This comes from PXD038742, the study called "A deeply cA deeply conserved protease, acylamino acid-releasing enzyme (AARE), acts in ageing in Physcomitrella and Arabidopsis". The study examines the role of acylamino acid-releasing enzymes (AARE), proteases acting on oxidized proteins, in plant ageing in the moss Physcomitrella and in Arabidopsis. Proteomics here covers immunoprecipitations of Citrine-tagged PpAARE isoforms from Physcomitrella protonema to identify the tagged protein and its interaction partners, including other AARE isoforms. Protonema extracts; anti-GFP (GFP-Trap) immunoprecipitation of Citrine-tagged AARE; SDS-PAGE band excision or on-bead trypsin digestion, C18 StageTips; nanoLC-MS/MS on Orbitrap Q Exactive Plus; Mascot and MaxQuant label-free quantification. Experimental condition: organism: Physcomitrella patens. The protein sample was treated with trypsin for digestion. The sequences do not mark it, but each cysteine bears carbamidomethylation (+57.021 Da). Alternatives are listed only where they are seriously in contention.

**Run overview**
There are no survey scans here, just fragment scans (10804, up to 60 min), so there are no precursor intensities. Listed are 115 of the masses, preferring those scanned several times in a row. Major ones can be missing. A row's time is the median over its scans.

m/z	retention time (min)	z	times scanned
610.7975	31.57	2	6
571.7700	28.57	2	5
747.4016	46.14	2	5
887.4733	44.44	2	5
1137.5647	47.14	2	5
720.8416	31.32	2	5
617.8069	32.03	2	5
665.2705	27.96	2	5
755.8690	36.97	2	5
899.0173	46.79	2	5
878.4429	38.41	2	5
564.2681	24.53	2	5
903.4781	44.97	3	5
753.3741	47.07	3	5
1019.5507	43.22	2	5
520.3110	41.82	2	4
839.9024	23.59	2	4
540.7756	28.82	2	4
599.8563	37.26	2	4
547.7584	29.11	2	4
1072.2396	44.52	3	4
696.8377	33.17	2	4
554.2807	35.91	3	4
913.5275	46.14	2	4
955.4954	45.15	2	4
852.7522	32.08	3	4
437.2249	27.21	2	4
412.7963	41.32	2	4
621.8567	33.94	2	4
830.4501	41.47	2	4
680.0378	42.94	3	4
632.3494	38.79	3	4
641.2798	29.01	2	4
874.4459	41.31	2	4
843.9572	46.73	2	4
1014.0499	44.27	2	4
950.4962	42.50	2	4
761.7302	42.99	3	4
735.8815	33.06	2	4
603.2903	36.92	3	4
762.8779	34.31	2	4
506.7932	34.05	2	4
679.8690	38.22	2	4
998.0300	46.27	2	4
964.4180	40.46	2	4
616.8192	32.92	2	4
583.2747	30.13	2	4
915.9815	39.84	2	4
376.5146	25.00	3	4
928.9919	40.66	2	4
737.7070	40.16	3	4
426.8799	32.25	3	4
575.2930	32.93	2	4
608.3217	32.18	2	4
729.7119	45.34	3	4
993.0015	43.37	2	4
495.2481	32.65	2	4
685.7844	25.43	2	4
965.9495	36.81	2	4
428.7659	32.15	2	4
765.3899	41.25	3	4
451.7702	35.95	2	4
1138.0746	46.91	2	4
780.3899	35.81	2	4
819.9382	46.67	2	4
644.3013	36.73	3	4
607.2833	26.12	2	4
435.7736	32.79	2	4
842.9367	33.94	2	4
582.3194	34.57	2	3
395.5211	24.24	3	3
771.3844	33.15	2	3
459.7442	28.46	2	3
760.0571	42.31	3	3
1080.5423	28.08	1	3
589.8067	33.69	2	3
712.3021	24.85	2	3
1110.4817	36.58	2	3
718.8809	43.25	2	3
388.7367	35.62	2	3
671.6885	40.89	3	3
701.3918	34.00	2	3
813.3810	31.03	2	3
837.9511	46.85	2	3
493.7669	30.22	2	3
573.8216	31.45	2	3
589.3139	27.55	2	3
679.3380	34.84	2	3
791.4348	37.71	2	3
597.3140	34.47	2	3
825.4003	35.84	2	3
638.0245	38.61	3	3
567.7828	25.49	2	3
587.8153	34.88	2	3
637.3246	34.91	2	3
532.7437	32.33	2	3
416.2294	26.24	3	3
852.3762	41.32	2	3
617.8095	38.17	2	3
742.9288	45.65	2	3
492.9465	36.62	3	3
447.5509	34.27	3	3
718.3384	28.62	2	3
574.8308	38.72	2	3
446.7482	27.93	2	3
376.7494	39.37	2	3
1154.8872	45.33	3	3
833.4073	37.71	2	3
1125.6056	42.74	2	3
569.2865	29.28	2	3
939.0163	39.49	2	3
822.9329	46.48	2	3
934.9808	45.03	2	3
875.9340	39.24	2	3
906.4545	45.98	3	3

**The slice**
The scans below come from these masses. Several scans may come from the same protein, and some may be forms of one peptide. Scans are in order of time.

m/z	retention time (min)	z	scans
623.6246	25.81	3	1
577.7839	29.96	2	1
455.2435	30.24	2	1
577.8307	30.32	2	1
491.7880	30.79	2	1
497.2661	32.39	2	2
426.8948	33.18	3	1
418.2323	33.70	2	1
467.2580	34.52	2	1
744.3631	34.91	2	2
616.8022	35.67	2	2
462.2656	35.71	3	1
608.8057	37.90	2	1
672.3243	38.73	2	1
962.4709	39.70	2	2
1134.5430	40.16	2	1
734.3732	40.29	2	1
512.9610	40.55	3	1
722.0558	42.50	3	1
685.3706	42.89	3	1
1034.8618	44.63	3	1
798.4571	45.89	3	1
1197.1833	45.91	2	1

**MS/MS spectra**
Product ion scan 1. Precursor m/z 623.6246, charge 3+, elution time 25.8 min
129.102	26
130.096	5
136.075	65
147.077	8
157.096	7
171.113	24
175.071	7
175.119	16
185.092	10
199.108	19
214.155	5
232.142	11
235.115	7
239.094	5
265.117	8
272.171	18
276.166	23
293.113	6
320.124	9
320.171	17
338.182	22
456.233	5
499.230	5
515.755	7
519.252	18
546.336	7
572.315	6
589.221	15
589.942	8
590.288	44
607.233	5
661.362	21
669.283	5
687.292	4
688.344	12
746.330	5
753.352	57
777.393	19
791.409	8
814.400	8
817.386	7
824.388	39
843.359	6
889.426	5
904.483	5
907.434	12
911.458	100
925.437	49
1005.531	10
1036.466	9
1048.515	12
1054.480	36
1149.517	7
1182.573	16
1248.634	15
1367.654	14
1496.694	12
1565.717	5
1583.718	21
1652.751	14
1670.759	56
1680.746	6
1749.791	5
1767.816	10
Likeliest peptide: TPSSEGGAKETAYANETR
Probability correct: 99%
Lower-ranked matches: none in contention
Assigned peaks: 136.075 imm. Y, 147.077 int SS-CO, 157.096 int PS-CO, 171.113 a2, 175.071 int SS, 175.119 y1, 185.092 int PS, 199.108 b2, 276.166 y2, 519.252 y4, 589.942 y17^3, 590.288 y5, 669.283 b8-H2O, 687.292 b8, 753.352 y6, 824.388 y7, 907.434 y8-H2O, 925.437 y8, 1036.466 y9-H2O, 1054.480 y9, 1182.573 y10, 1367.654 y13, 1496.694 y14, 1565.717 y15-H2O, 1583.718 y15, 1652.751 y16-H2O, 1670.759 y16, 1749.791 y17-H2O, 1767.816 y17

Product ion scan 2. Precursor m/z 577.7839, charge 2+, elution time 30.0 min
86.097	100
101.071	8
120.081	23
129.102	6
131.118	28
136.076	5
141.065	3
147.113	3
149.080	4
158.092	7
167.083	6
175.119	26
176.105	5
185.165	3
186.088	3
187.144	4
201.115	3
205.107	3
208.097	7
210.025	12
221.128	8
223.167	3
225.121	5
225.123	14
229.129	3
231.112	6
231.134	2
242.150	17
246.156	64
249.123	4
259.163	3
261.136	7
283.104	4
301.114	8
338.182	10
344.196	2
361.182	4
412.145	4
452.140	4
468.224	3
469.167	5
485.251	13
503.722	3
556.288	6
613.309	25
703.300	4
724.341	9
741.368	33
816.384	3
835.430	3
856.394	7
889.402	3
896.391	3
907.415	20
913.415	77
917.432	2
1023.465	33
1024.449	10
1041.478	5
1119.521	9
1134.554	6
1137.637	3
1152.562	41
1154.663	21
Likeliest peptide: IQGDQGAFYR
Probability correct: 99%
Lower-ranked matches: none in contention
Assigned peaks: 86.097 imm. L/I, 101.071 imm. Q, 120.081 imm. F, 136.076 imm. Y, 158.092 y1-NH3, 175.119 y1, 186.088 int QG, 225.123 b2-NH3, 242.150 b2, 301.114 int QGD, 338.182 y2, 468.224 y3-NH3, 485.251 y3, 556.288 y4, 613.309 y5, 724.341 y6-NH3, 741.368 y6, 856.394 y7, 896.391 y8-NH3, 913.415 y8, 1023.465 y9-H2O, 1024.449 y9-NH3, 1041.478 y9

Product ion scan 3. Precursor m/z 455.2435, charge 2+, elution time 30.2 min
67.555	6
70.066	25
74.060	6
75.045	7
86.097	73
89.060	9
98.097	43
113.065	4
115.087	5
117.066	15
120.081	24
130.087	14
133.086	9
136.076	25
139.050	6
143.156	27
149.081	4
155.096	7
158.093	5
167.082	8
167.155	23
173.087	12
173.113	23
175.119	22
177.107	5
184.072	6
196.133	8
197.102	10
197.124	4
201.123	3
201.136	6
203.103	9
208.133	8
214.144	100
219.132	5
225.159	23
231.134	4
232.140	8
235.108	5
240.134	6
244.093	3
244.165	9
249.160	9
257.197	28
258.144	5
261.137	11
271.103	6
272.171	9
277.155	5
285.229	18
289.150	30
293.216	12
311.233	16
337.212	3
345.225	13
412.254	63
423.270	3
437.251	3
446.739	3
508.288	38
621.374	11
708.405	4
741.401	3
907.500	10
Likeliest peptide: GSGSIYLGR
Probability correct: 99%
Lower-ranked matches: none in contention
Assigned peaks: 86.097 imm. L/I, 117.066 a2, 136.076 imm. Y, 158.093 y1-NH3, 175.119 y1, 184.072 b3-H2O, 232.140 y2, 240.134 int GSI-H2O, 258.144 int GSI, 271.103 b4-H2O, 345.225 y3, 508.288 y4, 621.374 y5, 708.405 y6

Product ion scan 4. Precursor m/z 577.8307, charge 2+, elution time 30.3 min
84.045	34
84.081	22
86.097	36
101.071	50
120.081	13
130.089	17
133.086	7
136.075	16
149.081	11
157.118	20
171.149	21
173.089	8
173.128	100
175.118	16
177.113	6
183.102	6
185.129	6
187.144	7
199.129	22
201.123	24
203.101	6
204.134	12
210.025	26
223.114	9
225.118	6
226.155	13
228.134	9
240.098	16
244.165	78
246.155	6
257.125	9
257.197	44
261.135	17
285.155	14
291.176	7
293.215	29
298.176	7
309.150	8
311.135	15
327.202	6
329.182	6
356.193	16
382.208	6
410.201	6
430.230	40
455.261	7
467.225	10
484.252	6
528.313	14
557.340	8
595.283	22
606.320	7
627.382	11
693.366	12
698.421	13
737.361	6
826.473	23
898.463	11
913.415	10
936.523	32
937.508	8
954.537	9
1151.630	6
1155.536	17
Likeliest peptide: TVQQAVNAVPK
Probability correct: 99%
Lower-ranked matches: none in contention
Assigned peaks: 84.045 imm. Q-NH3, 84.081 imm. K-NH3, 101.071 imm. Q, 130.089 y1-NH3, 173.128 a2, 201.123 b2, 226.155 y2-H2O, 244.165 y2, 285.155 int AVN, 329.182 b3, 356.193 int VQQ, 382.208 int NAVP, 528.313 y5, 627.382 y6, 698.421 y7, 826.473 y8, 937.508 y9-NH3, 954.537 y9

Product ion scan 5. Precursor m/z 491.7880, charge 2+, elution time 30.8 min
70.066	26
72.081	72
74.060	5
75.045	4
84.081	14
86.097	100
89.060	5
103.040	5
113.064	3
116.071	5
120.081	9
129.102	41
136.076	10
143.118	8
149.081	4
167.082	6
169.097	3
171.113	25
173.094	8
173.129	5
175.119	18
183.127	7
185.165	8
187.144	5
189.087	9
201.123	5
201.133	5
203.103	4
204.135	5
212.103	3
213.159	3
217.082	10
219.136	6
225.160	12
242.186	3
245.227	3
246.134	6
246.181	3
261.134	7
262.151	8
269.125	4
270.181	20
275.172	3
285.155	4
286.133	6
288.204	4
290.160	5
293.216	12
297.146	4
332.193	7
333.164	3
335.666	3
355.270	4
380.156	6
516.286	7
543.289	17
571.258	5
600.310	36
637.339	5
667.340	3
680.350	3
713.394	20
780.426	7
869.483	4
Likeliest peptide: IGVLGPNGAGK
Probability correct: 99%
Lower-ranked matches: none in contention
Assigned peaks: 70.066 imm. P, 72.081 imm. V, 84.081 imm. K-NH3, 86.097 imm. L/I, 129.102 y1-H2O, 143.118 a2, 171.113 b2, 185.165 int VL-CO, 204.135 y2, 212.103 int PN, 213.159 int VL, 242.186 a3, 269.125 int GPN, 270.181 b3, 275.172 y3, 332.193 y4, 543.289 y6, 600.310 y7, 713.394 y8, 869.483 y10

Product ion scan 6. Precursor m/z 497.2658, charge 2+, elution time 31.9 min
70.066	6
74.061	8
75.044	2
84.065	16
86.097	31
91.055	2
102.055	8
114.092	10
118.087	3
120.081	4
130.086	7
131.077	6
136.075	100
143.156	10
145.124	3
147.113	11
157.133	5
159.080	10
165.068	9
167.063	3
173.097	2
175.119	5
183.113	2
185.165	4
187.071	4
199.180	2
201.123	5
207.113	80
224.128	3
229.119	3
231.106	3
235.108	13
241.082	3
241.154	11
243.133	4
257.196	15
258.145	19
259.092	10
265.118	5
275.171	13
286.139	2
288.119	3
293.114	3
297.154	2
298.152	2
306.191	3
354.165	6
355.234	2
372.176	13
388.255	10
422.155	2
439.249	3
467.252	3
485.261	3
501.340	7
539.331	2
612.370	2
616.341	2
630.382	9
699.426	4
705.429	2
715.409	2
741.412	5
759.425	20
Likeliest peptide: AYEELLQK
Probability correct: 99%
Lower-ranked matches: none in contention
Assigned peaks: 86.097 imm. L/I, 102.055 imm. E, 130.086 y1-NH3, 136.075 imm. Y, 147.113 y1, 207.113 a2, 235.108 b2, 241.082 int EE-H2O, 243.133 int EL, 258.145 y2-NH3, 259.092 int EE, 265.118 int YE-CO, 275.171 y2, 293.114 int YE, 354.165 int EEL-H2O, 355.234 int LLQ, 372.176 int EEL, 388.255 y3, 422.155 int YEE, 485.261 int EELL, 501.340 y4, 612.370 y5-H2O, 630.382 y5, 741.412 y6-H2O, 759.425 y6

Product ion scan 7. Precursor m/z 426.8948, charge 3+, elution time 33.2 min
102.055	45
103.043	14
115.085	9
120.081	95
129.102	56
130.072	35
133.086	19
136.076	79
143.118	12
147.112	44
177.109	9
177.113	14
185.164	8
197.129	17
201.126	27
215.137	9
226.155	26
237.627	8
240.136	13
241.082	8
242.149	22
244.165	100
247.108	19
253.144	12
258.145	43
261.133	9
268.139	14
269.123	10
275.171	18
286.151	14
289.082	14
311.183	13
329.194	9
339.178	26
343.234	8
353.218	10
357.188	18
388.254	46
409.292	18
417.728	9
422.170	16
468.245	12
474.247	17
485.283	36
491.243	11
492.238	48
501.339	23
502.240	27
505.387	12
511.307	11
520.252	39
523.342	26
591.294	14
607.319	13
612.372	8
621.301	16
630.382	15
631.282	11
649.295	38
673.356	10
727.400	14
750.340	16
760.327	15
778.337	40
Against scan 6, this peptide measures about 285.15 Da heavier. Shared peaks include that scan's y1, y2, y3, y4 and y5. Shifted by that mass: scan 6's b2 to 520.252 (b4 here).
Likeliest peptide: ERAYEELLQK
Probability correct: 99%
Lower-ranked matches: none in contention
Assigned peaks: 102.055 a1, 129.102 y1-H2O, 136.076 imm. Y, 147.112 y1, 258.145 y2-NH3, 268.139 b2-H2O, 269.123 b2-NH3, 275.171 y2, 286.151 b2, 329.194 a3, 339.178 b3-H2O, 357.188 b3, 388.254 y3, 501.339 y4, 502.240 b4-H2O, 520.252 b4, 612.372 y5-H2O, 621.301 a5, 630.382 y5, 631.282 b5-H2O, 649.295 b5, 750.340 a6, 760.327 b6-H2O, 778.337 b6

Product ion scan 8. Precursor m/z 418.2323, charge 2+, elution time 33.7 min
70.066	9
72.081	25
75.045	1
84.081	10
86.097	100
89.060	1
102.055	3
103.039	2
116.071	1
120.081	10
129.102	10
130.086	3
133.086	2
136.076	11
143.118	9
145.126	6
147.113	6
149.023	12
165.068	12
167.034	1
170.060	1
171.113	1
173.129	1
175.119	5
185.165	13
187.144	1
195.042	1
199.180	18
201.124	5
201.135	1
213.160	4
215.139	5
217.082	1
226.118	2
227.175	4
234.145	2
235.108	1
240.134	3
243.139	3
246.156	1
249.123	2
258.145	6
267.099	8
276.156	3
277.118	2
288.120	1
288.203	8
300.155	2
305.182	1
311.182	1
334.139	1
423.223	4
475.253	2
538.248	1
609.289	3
Likeliest peptide: LLADFEK
Probability correct: 98%
Lower-ranked matches: none in contention
Assigned peaks: 84.081 imm. K-NH3, 86.097 imm. L/I, 102.055 imm. E, 120.081 imm. F, 129.102 y1-H2O, 130.086 y1-NH3, 147.113 y1, 199.180 a2, 227.175 b2, 249.123 int FE-CO, 258.145 y2-H2O, 276.156 y2, 277.118 int FE, 300.155 int LAD, 334.139 int ADF, 423.223 y3, 538.248 y4, 609.289 y5

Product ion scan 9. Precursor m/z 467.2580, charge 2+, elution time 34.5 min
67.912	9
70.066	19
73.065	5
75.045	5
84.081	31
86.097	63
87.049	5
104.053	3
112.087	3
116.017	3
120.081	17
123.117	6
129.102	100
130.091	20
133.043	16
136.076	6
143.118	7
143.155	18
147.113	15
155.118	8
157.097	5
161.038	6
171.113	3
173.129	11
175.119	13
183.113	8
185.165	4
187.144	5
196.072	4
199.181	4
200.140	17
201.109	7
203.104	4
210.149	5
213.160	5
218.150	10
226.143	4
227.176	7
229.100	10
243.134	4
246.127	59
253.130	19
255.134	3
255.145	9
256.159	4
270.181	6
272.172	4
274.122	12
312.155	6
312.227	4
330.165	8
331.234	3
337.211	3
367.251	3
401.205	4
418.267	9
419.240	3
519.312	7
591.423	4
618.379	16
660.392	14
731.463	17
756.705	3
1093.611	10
Likeliest peptide: CLIESIAK
Probability correct: 98%
Lower-ranked matches: none in contention
Assigned peaks: 84.081 imm. K-NH3, 86.097 imm. L/I, 129.102 y1-H2O, 133.043 a1, 147.113 y1, 200.140 y2-H2O, 218.150 y2, 246.127 a2, 274.122 b2, 312.155 int IES-H2O, 330.165 int IES, 331.234 y3, 401.205 int ESIA, 418.267 y4, 660.392 y6

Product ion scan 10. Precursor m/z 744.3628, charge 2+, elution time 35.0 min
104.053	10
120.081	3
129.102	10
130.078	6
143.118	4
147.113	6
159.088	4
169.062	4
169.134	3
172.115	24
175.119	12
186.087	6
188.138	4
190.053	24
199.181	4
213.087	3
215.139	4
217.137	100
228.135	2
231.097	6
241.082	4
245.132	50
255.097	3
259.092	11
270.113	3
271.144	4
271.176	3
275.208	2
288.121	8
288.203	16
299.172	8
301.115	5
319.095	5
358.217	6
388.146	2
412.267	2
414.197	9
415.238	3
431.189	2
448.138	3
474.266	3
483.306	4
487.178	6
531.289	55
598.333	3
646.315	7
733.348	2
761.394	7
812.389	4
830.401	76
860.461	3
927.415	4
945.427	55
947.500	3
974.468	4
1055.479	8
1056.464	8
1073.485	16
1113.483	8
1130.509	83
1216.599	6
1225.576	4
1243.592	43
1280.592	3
Likeliest peptide: MILGQDSPDGGELR
Probability correct: 95%
Lower-ranked matches: none in contention
Assigned peaks: 104.053 imm. M, 175.119 y1, 186.087 int GQ, 213.087 int PD, 217.137 a2, 245.132 b2, 271.176 y2-NH3, 288.203 y2, 299.172 int LGQ, 301.115 int GQD, 358.217 b3, 388.146 int GQDS, 414.197 int LGQD, 415.238 b4, 474.266 y4, 531.289 y5, 646.315 y6, 812.389 y8-H2O, 830.401 y8, 927.415 y9-H2O, 945.427 y9, 1055.479 y10-H2O, 1056.464 y10-NH3, 1073.485 y10, 1113.483 y11-NH3, 1130.509 y11, 1225.576 y12-H2O, 1243.592 y12

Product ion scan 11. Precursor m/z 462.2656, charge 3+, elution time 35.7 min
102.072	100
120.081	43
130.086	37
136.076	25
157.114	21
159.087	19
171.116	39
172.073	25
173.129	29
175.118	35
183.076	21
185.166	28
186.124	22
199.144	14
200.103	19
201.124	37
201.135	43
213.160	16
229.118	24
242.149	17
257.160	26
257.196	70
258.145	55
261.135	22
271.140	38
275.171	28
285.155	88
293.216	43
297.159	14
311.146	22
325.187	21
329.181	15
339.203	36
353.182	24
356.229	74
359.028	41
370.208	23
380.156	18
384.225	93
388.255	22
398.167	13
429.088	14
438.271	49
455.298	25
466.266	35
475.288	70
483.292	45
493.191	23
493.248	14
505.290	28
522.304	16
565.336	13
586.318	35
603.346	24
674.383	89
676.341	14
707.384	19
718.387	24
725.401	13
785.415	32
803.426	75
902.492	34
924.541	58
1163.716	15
Likeliest peptide: LGNVVVEAQSLQK
Probability correct: 99%
Lower-ranked matches: none in contention
Assigned peaks: 130.086 y1-NH3, 171.116 b2, 257.160 a3, 258.145 y2-NH3, 271.140 int GNV, 275.171 y2, 285.155 b3, 329.181 y6-NH3^2, 356.229 a4, 370.208 int GNVV, 384.225 b4, 388.255 y3, 455.298 a5, 466.266 b5-NH3, 475.288 y4, 483.292 b5, 565.336 b6-NH3, 586.318 y5-NH3, 603.346 y5, 674.383 y6, 785.415 y7-H2O, 803.426 y7, 902.492 y8

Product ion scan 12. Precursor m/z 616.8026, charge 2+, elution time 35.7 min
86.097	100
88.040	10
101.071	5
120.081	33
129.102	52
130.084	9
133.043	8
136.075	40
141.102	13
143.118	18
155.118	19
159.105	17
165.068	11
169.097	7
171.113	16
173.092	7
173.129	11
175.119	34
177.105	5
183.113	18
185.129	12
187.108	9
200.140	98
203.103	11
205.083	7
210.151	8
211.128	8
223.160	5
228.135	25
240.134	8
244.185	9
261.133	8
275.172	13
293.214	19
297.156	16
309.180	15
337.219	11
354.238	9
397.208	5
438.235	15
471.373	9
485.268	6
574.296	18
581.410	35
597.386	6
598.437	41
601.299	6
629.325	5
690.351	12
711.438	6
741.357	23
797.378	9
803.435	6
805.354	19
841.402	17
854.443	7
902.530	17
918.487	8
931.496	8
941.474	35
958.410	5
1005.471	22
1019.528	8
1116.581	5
Likeliest peptide: NISLGM[Oxidation]YYGAK
Probability correct: 99%
Lower-ranked matches: none in contention
Assigned peaks: 86.097 imm. L/I, 129.102 y1-H2O, 130.084 y1-NH3, 136.075 imm. Y, 200.140 a2, 228.135 b2, 275.172 y3, 297.156 b3-H2O, 438.235 y4, 485.268 b5, 601.299 y5, 741.357 y7-CH4SO, 805.354 y7, 854.443 y8-CH4SO, 941.474 y9-CH4SO, 1005.471 y9

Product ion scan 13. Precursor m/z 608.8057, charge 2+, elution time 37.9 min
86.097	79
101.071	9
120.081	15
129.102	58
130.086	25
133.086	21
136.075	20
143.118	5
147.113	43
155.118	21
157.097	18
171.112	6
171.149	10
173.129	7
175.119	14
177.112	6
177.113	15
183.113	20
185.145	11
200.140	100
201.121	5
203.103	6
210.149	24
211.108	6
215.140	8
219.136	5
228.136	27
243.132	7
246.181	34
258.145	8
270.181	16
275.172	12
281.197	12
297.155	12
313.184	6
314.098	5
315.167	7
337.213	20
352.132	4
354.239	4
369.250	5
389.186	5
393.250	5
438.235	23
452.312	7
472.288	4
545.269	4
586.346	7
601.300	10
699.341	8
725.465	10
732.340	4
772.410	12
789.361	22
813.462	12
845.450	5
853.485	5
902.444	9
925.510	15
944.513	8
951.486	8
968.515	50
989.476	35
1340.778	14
Against scan 12, the neutral mass is about 15.99 Da lighter. Recurring here: scan 12's b2, y3, y4 and y5. Shifted by that mass: scan 12's y7 to 789.361, y9 to 989.476.
Likeliest peptide: NISLGMYYGAK
Probability correct: 99%
Lower-ranked matches: none in contention
Assigned peaks: 86.097 imm. L/I, 129.102 y1-H2O, 130.086 y1-NH3, 136.075 imm. Y, 143.118 int LG-CO, 147.113 y1, 171.112 int LG, 200.140 a2, 201.121 y2-NH3, 211.108 b2-NH3, 228.136 b2, 258.145 y3-NH3, 275.172 y3, 297.155 b3-H2O, 315.167 b3, 352.132 int GMY, 389.186 int SLGM, 438.235 y4, 601.300 y5, 732.340 y6, 789.361 y7, 902.444 y8, 989.476 y9

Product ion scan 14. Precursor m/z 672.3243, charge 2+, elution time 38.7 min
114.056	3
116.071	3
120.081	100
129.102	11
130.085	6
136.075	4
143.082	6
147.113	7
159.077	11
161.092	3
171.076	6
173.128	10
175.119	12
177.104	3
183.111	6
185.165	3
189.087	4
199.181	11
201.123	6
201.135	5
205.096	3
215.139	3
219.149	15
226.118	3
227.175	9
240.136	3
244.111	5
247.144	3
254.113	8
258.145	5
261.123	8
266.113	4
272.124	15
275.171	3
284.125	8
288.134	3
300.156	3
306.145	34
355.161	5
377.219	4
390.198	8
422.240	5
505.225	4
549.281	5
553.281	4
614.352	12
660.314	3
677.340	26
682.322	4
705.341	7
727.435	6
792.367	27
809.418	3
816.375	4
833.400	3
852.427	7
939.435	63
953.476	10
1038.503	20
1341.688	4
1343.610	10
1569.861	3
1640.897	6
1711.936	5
Likeliest peptide: TGFVFDQCTIR
Probability correct: 99%
Lower-ranked matches: none in contention
Assigned peaks: 120.081 imm. F, 159.077 b2, 175.119 y1, 177.104 int GF-CO, 205.096 int GF, 215.139 int TI, 219.149 int FV-CO, 247.144 int FV, 288.134 b3-H2O, 306.145 b3, 549.281 y4, 660.314 y5-NH3, 677.340 y5, 792.367 y6, 939.435 y7, 1038.503 y8
Looks chimeric with: STTVTGLEMFQK, charge 2, m/z 671.34; its peaks: 147.113 y1, 189.087 b2, 275.171 y2, 422.240 y3, 553.281 y4, 682.322 y5, 852.427 y7, 953.476 y8

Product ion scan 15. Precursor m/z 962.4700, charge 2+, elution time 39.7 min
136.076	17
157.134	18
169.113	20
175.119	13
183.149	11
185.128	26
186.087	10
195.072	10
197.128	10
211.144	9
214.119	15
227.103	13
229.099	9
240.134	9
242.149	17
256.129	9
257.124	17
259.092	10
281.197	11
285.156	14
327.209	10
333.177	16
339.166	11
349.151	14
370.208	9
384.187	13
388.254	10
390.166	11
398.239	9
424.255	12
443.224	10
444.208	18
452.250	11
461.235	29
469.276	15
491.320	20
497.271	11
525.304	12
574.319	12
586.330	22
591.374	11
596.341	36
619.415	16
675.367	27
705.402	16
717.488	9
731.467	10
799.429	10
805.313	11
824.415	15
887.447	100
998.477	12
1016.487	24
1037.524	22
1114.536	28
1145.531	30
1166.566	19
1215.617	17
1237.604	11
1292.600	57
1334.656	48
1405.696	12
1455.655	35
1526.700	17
Likeliest peptide: ALVNAYFEEPDTIQGEK
Probability correct: 99%
Lower-ranked matches: none in contention
Assigned peaks: 136.076 imm. Y, 157.134 a2, 185.128 b2, 186.087 int NA, 214.119 int VN, 227.103 int EP, 259.092 int EE, 285.156 int VNA, 333.177 y3, 349.151 int NAY, 398.239 b4, 443.224 y4-H2O, 444.208 y4-NH3, 452.250 b5-NH3, 461.235 y4, 469.276 b5, 574.319 y5, 675.367 y6, 887.447 y8, 998.477 y9-H2O, 1016.487 y9, 1145.531 y10, 1292.600 y11, 1455.655 y12, 1526.700 y13
Looks chimeric with: IQEDEEPIPVKEAAPAEGGVDSSFAGLK, charge 3, m/z 961.81; its peaks: 242.149 b2, 388.254 y4, 824.415 y8, 1037.524 y11, 1166.566 y12, 1237.604 y13, 1334.656 y14, 1405.696 y15

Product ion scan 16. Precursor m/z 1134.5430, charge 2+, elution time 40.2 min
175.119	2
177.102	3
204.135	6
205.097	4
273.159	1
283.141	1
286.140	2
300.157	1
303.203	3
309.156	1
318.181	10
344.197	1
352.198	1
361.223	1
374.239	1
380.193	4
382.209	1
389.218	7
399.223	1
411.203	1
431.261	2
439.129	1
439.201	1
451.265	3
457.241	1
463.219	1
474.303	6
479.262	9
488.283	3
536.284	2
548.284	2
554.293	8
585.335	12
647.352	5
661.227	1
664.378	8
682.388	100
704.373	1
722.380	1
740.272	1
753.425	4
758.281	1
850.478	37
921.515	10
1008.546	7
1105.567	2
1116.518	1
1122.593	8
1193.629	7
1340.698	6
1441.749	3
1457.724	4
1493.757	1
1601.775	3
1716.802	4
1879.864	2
Likeliest peptide: GFIAYDCTFANSAPAPPGGAVGK
Probability correct: 99%
Lower-ranked matches: none in contention
Assigned peaks: 177.102 a2, 204.135 y2, 205.097 b2, 283.141 int PGGA, 303.203 y3, 309.156 int PPGG, 318.181 b3, 361.223 a4, 374.239 y4, 380.193 int PPGGA, 382.209 int PGGAV, 389.218 b4, 431.261 y5, 439.129 int YDC, 463.219 int IAYD, 479.262 int PPGGAV, 488.283 y6, 585.335 y7, 682.388 y8, 753.425 y9, 850.478 y10, 921.515 y11, 1008.546 y12, 1105.567 y13-NH3, 1122.593 y13, 1193.629 y14, 1340.698 y15, 1441.749 y16, 1601.775 y17, 1716.802 y18, 1879.864 y19

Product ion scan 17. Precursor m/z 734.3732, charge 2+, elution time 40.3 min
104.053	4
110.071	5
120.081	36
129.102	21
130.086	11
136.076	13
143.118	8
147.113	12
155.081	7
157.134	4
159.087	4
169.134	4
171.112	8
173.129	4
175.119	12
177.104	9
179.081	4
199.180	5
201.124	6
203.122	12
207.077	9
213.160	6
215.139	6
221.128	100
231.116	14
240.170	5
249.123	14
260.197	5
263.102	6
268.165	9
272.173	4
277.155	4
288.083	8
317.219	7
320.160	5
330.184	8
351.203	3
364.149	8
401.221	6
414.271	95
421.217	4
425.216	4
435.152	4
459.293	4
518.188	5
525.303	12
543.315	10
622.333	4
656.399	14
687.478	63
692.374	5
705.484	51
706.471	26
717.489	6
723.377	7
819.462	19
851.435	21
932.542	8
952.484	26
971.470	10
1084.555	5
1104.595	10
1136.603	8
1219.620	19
Likeliest peptide: TFDGDLYLEPGIK
Probability correct: 99%
Lower-ranked matches: none in contention
Assigned peaks: 120.081 imm. F, 129.102 y1-H2O, 130.086 y1-NH3, 136.076 imm. Y, 143.118 int GI-CO, 147.113 y1, 155.081 int PG, 171.112 int GI, 221.128 a2, 231.116 b2-H2O, 249.123 b2, 260.197 y2, 263.102 int FD, 268.165 int PGI, 277.155 int LY, 288.083 int DGD, 317.219 y3, 364.149 b3, 414.271 y4, 435.152 int FDGD, 518.188 b5-H2O, 525.303 y5-H2O, 543.315 y5, 656.399 y6, 819.462 y7, 932.542 y8, 1104.595 y10, 1219.620 y11

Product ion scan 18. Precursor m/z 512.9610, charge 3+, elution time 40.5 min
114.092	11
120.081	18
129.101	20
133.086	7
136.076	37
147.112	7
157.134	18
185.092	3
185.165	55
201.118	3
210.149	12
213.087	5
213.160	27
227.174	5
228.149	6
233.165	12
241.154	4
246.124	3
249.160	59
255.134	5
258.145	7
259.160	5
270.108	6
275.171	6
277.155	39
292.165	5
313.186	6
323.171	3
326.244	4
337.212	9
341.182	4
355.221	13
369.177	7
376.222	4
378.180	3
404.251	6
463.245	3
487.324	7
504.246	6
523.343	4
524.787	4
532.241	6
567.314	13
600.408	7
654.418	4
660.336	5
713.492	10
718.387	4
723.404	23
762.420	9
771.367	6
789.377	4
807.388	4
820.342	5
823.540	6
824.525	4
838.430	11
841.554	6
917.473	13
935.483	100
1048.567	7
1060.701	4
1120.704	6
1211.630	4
Likeliest peptide: IVIYIPDGVYKEK
Probability correct: 99%
Lower-ranked matches: none in contention
Assigned peaks: 129.101 y1-H2O, 136.076 imm. Y, 147.112 y1, 185.092 int PD-CO, 185.165 a2, 213.087 int PD, 213.160 b2, 249.160 int IY-CO, 258.145 y2-H2O, 270.108 int PDG, 277.155 int IY, 292.165 int YK, 326.244 b3, 369.177 int PDGV, 376.222 int VIY, 404.251 y3, 524.787 y9^2, 532.241 int PDGVY, 567.314 y4, 660.336 int PDGVYK, 723.404 y6, 838.430 y7, 917.473 y8-H2O, 935.483 y8, 1048.567 y9, 1211.630 y10

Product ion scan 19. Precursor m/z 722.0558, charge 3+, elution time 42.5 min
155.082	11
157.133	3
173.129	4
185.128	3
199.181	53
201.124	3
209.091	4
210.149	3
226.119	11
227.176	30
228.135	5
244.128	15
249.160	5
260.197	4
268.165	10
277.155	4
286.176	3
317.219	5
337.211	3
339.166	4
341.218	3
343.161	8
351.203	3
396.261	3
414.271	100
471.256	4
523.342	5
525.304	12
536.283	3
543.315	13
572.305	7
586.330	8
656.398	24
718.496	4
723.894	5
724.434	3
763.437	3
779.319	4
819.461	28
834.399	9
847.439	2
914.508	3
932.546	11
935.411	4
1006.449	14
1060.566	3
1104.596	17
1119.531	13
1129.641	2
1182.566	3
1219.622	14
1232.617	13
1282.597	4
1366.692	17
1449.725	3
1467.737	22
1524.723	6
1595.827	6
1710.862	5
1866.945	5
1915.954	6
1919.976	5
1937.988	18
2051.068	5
Relative to scan 17, this peptide measures about 696.41 Da heavier. The peaks in common include scan 17's y3, y4, y5, y6, y7, y8, y10 and y11. Shifted by that mass: scan 17's b3 to 1060.566 (b10 here).
Likeliest peptide: ILAGVDKTFDGDLYLEPGIK
Probability correct: 99%
Lower-ranked matches: none in contention
Assigned peaks: 155.082 int PG, 157.133 int LA-CO, 185.128 int LA, 199.181 a2, 227.176 b2, 228.135 int AGV, 244.128 int DK, 249.160 int LY-CO, 260.197 y2, 268.165 int PGI, 277.155 int LY, 317.219 y3, 341.218 int LAGV, 343.161 int AGVD, 396.261 y4-H2O, 414.271 y4, 525.304 y5-H2O, 543.315 y5, 656.398 y6, 819.461 y7, 932.546 y8, 1060.566 b10, 1104.596 y10, 1219.622 y11, 1232.617 b12, 1366.692 y12, 1449.725 y13-H2O, 1467.737 y13, 1595.827 y14, 1710.862 y15, 1866.945 y17, 1919.976 y18-H2O, 1937.988 y18, 2051.068 y19

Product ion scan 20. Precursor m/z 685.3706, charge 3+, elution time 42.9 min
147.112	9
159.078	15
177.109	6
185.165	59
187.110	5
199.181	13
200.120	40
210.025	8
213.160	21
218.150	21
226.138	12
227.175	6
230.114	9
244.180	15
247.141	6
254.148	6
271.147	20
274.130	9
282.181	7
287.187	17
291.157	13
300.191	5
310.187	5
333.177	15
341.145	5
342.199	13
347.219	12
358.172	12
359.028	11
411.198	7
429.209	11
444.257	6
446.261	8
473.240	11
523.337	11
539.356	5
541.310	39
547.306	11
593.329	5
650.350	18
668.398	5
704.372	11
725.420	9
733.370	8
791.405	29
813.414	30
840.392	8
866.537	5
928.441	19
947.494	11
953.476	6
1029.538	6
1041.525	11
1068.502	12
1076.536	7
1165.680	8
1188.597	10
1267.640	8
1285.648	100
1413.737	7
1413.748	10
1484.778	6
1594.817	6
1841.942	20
Likeliest peptide: VLSAAQAKPFLDYGFIDAK
Probability correct: 99%
Lower-ranked matches: none in contention
Assigned peaks: 147.112 y1, 159.078 int SA, 185.165 a2, 213.160 b2, 218.150 y2, 230.114 int SAA, 282.181 b3-H2O, 300.191 b3, 333.177 y3, 358.172 int SAAQ, 446.261 y4, 473.240 int PFLD, 593.329 y5, 650.350 y6, 813.414 y7, 928.441 y8, 1041.525 y9, 1188.597 y10, 1267.640 y11-H2O, 1285.648 y11, 1413.737 y12, 1484.778 y13, 1594.817 y14-H2O, 1841.942 y17

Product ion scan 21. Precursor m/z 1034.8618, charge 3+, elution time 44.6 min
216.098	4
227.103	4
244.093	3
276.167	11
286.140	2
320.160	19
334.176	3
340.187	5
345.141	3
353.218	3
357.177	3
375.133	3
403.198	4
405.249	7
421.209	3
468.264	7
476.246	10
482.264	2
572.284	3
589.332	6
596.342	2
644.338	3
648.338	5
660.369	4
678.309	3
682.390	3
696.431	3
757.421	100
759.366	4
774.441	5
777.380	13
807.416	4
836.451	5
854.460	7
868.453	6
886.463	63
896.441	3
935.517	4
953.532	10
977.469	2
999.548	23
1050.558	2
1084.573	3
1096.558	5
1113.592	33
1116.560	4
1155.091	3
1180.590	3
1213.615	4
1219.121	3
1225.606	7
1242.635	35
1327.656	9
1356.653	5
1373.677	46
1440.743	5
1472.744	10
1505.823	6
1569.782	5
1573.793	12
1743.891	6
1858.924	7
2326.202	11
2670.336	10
Likeliest peptide: VGYLSQEPELKDGLTVMENIEPALAETR
Probability correct: 99%
Lower-ranked matches: none in contention
Assigned peaks: 216.098 int SQ, 227.103 int EP, 244.093 int EN, 276.167 y2, 286.140 int DGL, 320.160 b3, 334.176 int GYL, 340.187 int PEL, 345.141 int SQE, 353.218 int PALA, 357.177 int ENI, 375.133 int MEN, 421.209 int GYLS, 476.246 y4, 482.264 int PALAE, 589.332 y5, 648.338 b6, 660.369 y6, 757.421 y7, 759.366 b7-H2O, 777.380 b7, 868.453 y8-H2O, 886.463 y8, 999.548 y9, 1050.558 y19^2, 1096.558 y10-NH3, 1113.592 y10, 1116.560 b10, 1155.091 y21-NH3^2, 1219.121 y22-H2O^2, 1225.606 y11-NH3, 1242.635 y11, 1356.653 y12-NH3, 1373.677 y12, 1472.744 y13, 1573.793 y14, 1743.891 y16, 1858.924 y17, 2326.202 y21, 2670.336 y24

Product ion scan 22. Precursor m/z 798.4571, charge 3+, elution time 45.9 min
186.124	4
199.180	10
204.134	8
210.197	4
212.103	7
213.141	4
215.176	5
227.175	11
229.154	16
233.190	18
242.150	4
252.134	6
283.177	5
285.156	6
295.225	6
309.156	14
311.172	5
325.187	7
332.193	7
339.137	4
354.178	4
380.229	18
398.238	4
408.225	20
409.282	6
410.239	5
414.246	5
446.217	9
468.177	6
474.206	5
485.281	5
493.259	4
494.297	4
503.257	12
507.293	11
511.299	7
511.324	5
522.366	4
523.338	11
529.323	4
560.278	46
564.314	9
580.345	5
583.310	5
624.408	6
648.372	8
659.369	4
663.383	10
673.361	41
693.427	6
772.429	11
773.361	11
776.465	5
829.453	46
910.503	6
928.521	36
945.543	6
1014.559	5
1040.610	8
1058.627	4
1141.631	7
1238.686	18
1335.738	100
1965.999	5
Likeliest peptide: LLINGLSFSLPPGGVVGVIGGNGAGK
Probability correct: 99%
Lower-ranked matches: none in contention
Assigned peaks: 186.124 y2-H2O, 199.180 a2, 204.134 y2, 212.103 int PGG, 227.175 b2, 252.134 y6^2, 285.156 int ING, 309.156 int PPGG, 311.172 int PGGV, 332.193 y4, 398.238 int LING, 408.225 int PPGGV, 410.239 int PGGVV, 494.297 b5-NH3, 503.257 y6, 507.293 int PPGGVV, 511.324 b5, 560.278 y7, 624.408 b6, 673.361 y8, 693.427 b7-H2O, 772.429 y9, 829.453 y10, 928.521 y11, 945.543 b9, 1040.610 b10-H2O, 1058.627 b10, 1141.631 y14, 1238.686 y15, 1335.738 y16

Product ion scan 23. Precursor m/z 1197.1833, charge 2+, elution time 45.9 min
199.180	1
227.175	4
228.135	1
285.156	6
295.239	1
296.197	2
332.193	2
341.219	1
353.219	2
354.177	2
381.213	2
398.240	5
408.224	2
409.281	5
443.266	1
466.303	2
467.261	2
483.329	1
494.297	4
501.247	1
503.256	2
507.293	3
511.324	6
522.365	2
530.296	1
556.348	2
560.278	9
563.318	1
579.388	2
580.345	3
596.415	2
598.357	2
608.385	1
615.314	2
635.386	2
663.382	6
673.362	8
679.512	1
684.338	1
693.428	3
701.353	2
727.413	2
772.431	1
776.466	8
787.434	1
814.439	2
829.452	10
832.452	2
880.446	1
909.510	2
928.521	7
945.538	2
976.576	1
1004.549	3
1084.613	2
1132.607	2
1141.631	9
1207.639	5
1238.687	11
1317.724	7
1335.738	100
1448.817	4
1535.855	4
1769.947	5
The same neutral mass as scan 22, in a different charge state and at about the same time. Recurring here: that scan's y7, y8, y9, y10, y11, y14, y15 and y16.
Likeliest peptide: LLINGLSFSLPPGGVVGVIGGNGAGK
Probability correct: 99%
Lower-ranked matches: none in contention
Assigned peaks: 199.180 a2, 227.175 b2, 228.135 int IN, 285.156 int ING, 332.193 y4, 341.219 int LIN, 398.240 int LING, 408.224 int PPGGV, 467.261 int PGGVVG, 483.329 a5, 494.297 b5-NH3, 503.256 y6, 507.293 int PPGGVV, 511.324 b5, 560.278 y7, 673.362 y8, 693.428 b7-H2O, 772.431 y9, 829.452 y10, 928.521 y11, 945.538 b9, 1084.613 y13, 1141.631 y14, 1238.687 y15, 1335.738 y16, 1448.817 y17, 1535.855 y18, 1769.947 y20

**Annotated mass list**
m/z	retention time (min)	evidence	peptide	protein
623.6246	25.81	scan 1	TPSSEGGAKETAYANETR	ABC transporter domain-containing protein (A0A2K1L300)
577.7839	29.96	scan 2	IQGDQGAFYR	pme1
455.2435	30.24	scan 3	GSGSIYLGR	pme1
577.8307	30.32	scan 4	TVQQAVNAVPK	pme1
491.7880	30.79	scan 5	IGVLGPNGAGK	ABC transporter domain-containing protein (A0A2K1L300)
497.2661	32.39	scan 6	AYEELLQK	ABC transporter domain-containing protein (A0A2K1L300)
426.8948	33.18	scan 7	ERAYEELLQK	ABC transporter domain-containing protein (A0A2K1L300)
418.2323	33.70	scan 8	LLADFEK	ABC transporter domain-containing protein (A0A2K1L300)
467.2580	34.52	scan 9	CLIESIAK	pme1
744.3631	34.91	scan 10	MILGQDSPDGGELR	ABC transporter domain-containing protein (A0A2K1L300)
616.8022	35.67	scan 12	NISLGM[Oxidation]YYGAK	ABC transporter domain-containing protein (A0A2K1L300)
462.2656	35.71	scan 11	LGNVVVEAQSLQK	ABC transporter domain-containing protein (A0A2K1L300)
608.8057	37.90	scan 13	NISLGMYYGAK	ABC transporter domain-containing protein (A0A2K1L300)
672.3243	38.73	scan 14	TGFVFDQCTIR	pme1
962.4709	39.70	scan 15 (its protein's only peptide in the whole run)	ALVNAYFEEPDTIQGEK	Uncharacterized protein (A0A7I4C500) (rests on one peptide)
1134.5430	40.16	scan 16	GFIAYDCTFANSAPAPPGGAVGK	pme1
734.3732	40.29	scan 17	TFDGDLYLEPGIK	ABC transporter domain-containing protein (A0A2K1L300)
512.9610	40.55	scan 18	IVIYIPDGVYKEK	pme1
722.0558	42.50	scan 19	ILAGVDKTFDGDLYLEPGIK	ABC transporter domain-containing protein (A0A2K1L300)
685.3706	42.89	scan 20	VLSAAQAKPFLDYGFIDAK	pme1
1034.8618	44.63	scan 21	VGYLSQEPELKDGLTVMENIEPALAETR	ABC transporter domain-containing protein (A0A2K1L300)
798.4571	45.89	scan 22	LLINGLSFSLPPGGVVGVIGGNGAGK	ABC transporter domain-containing protein (A0A2K1L300)
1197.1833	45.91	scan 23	LLINGLSFSLPPGGVVGVIGGNGAGK	ABC transporter domain-containing protein (A0A2K1L300)

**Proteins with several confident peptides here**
- Scans 1, 5, 6, 7, 8, 10, 11, 12, 13, 17, 19, 21, 22 and 23: 12 peptides of ABC transporter domain-containing protein (LOC112278821, A0A2K1L300, Physcomitrium patens). These scans cover residues 92-109, 131-152, 158-205, 207-213, 398-407, 428-440, 446-471 and 477-490 of its 661 residues.
- Scans 2, 3, 4, 9, 14, 16, 18 and 20: 8 peptides of Pectinesterase (pme1, A9TIA5, Physcomitrium patens). These scans cover residues 92-102, 108-120, 165-187, 194-203, 245-252, 269-288 and 347-365 of its 371 residues.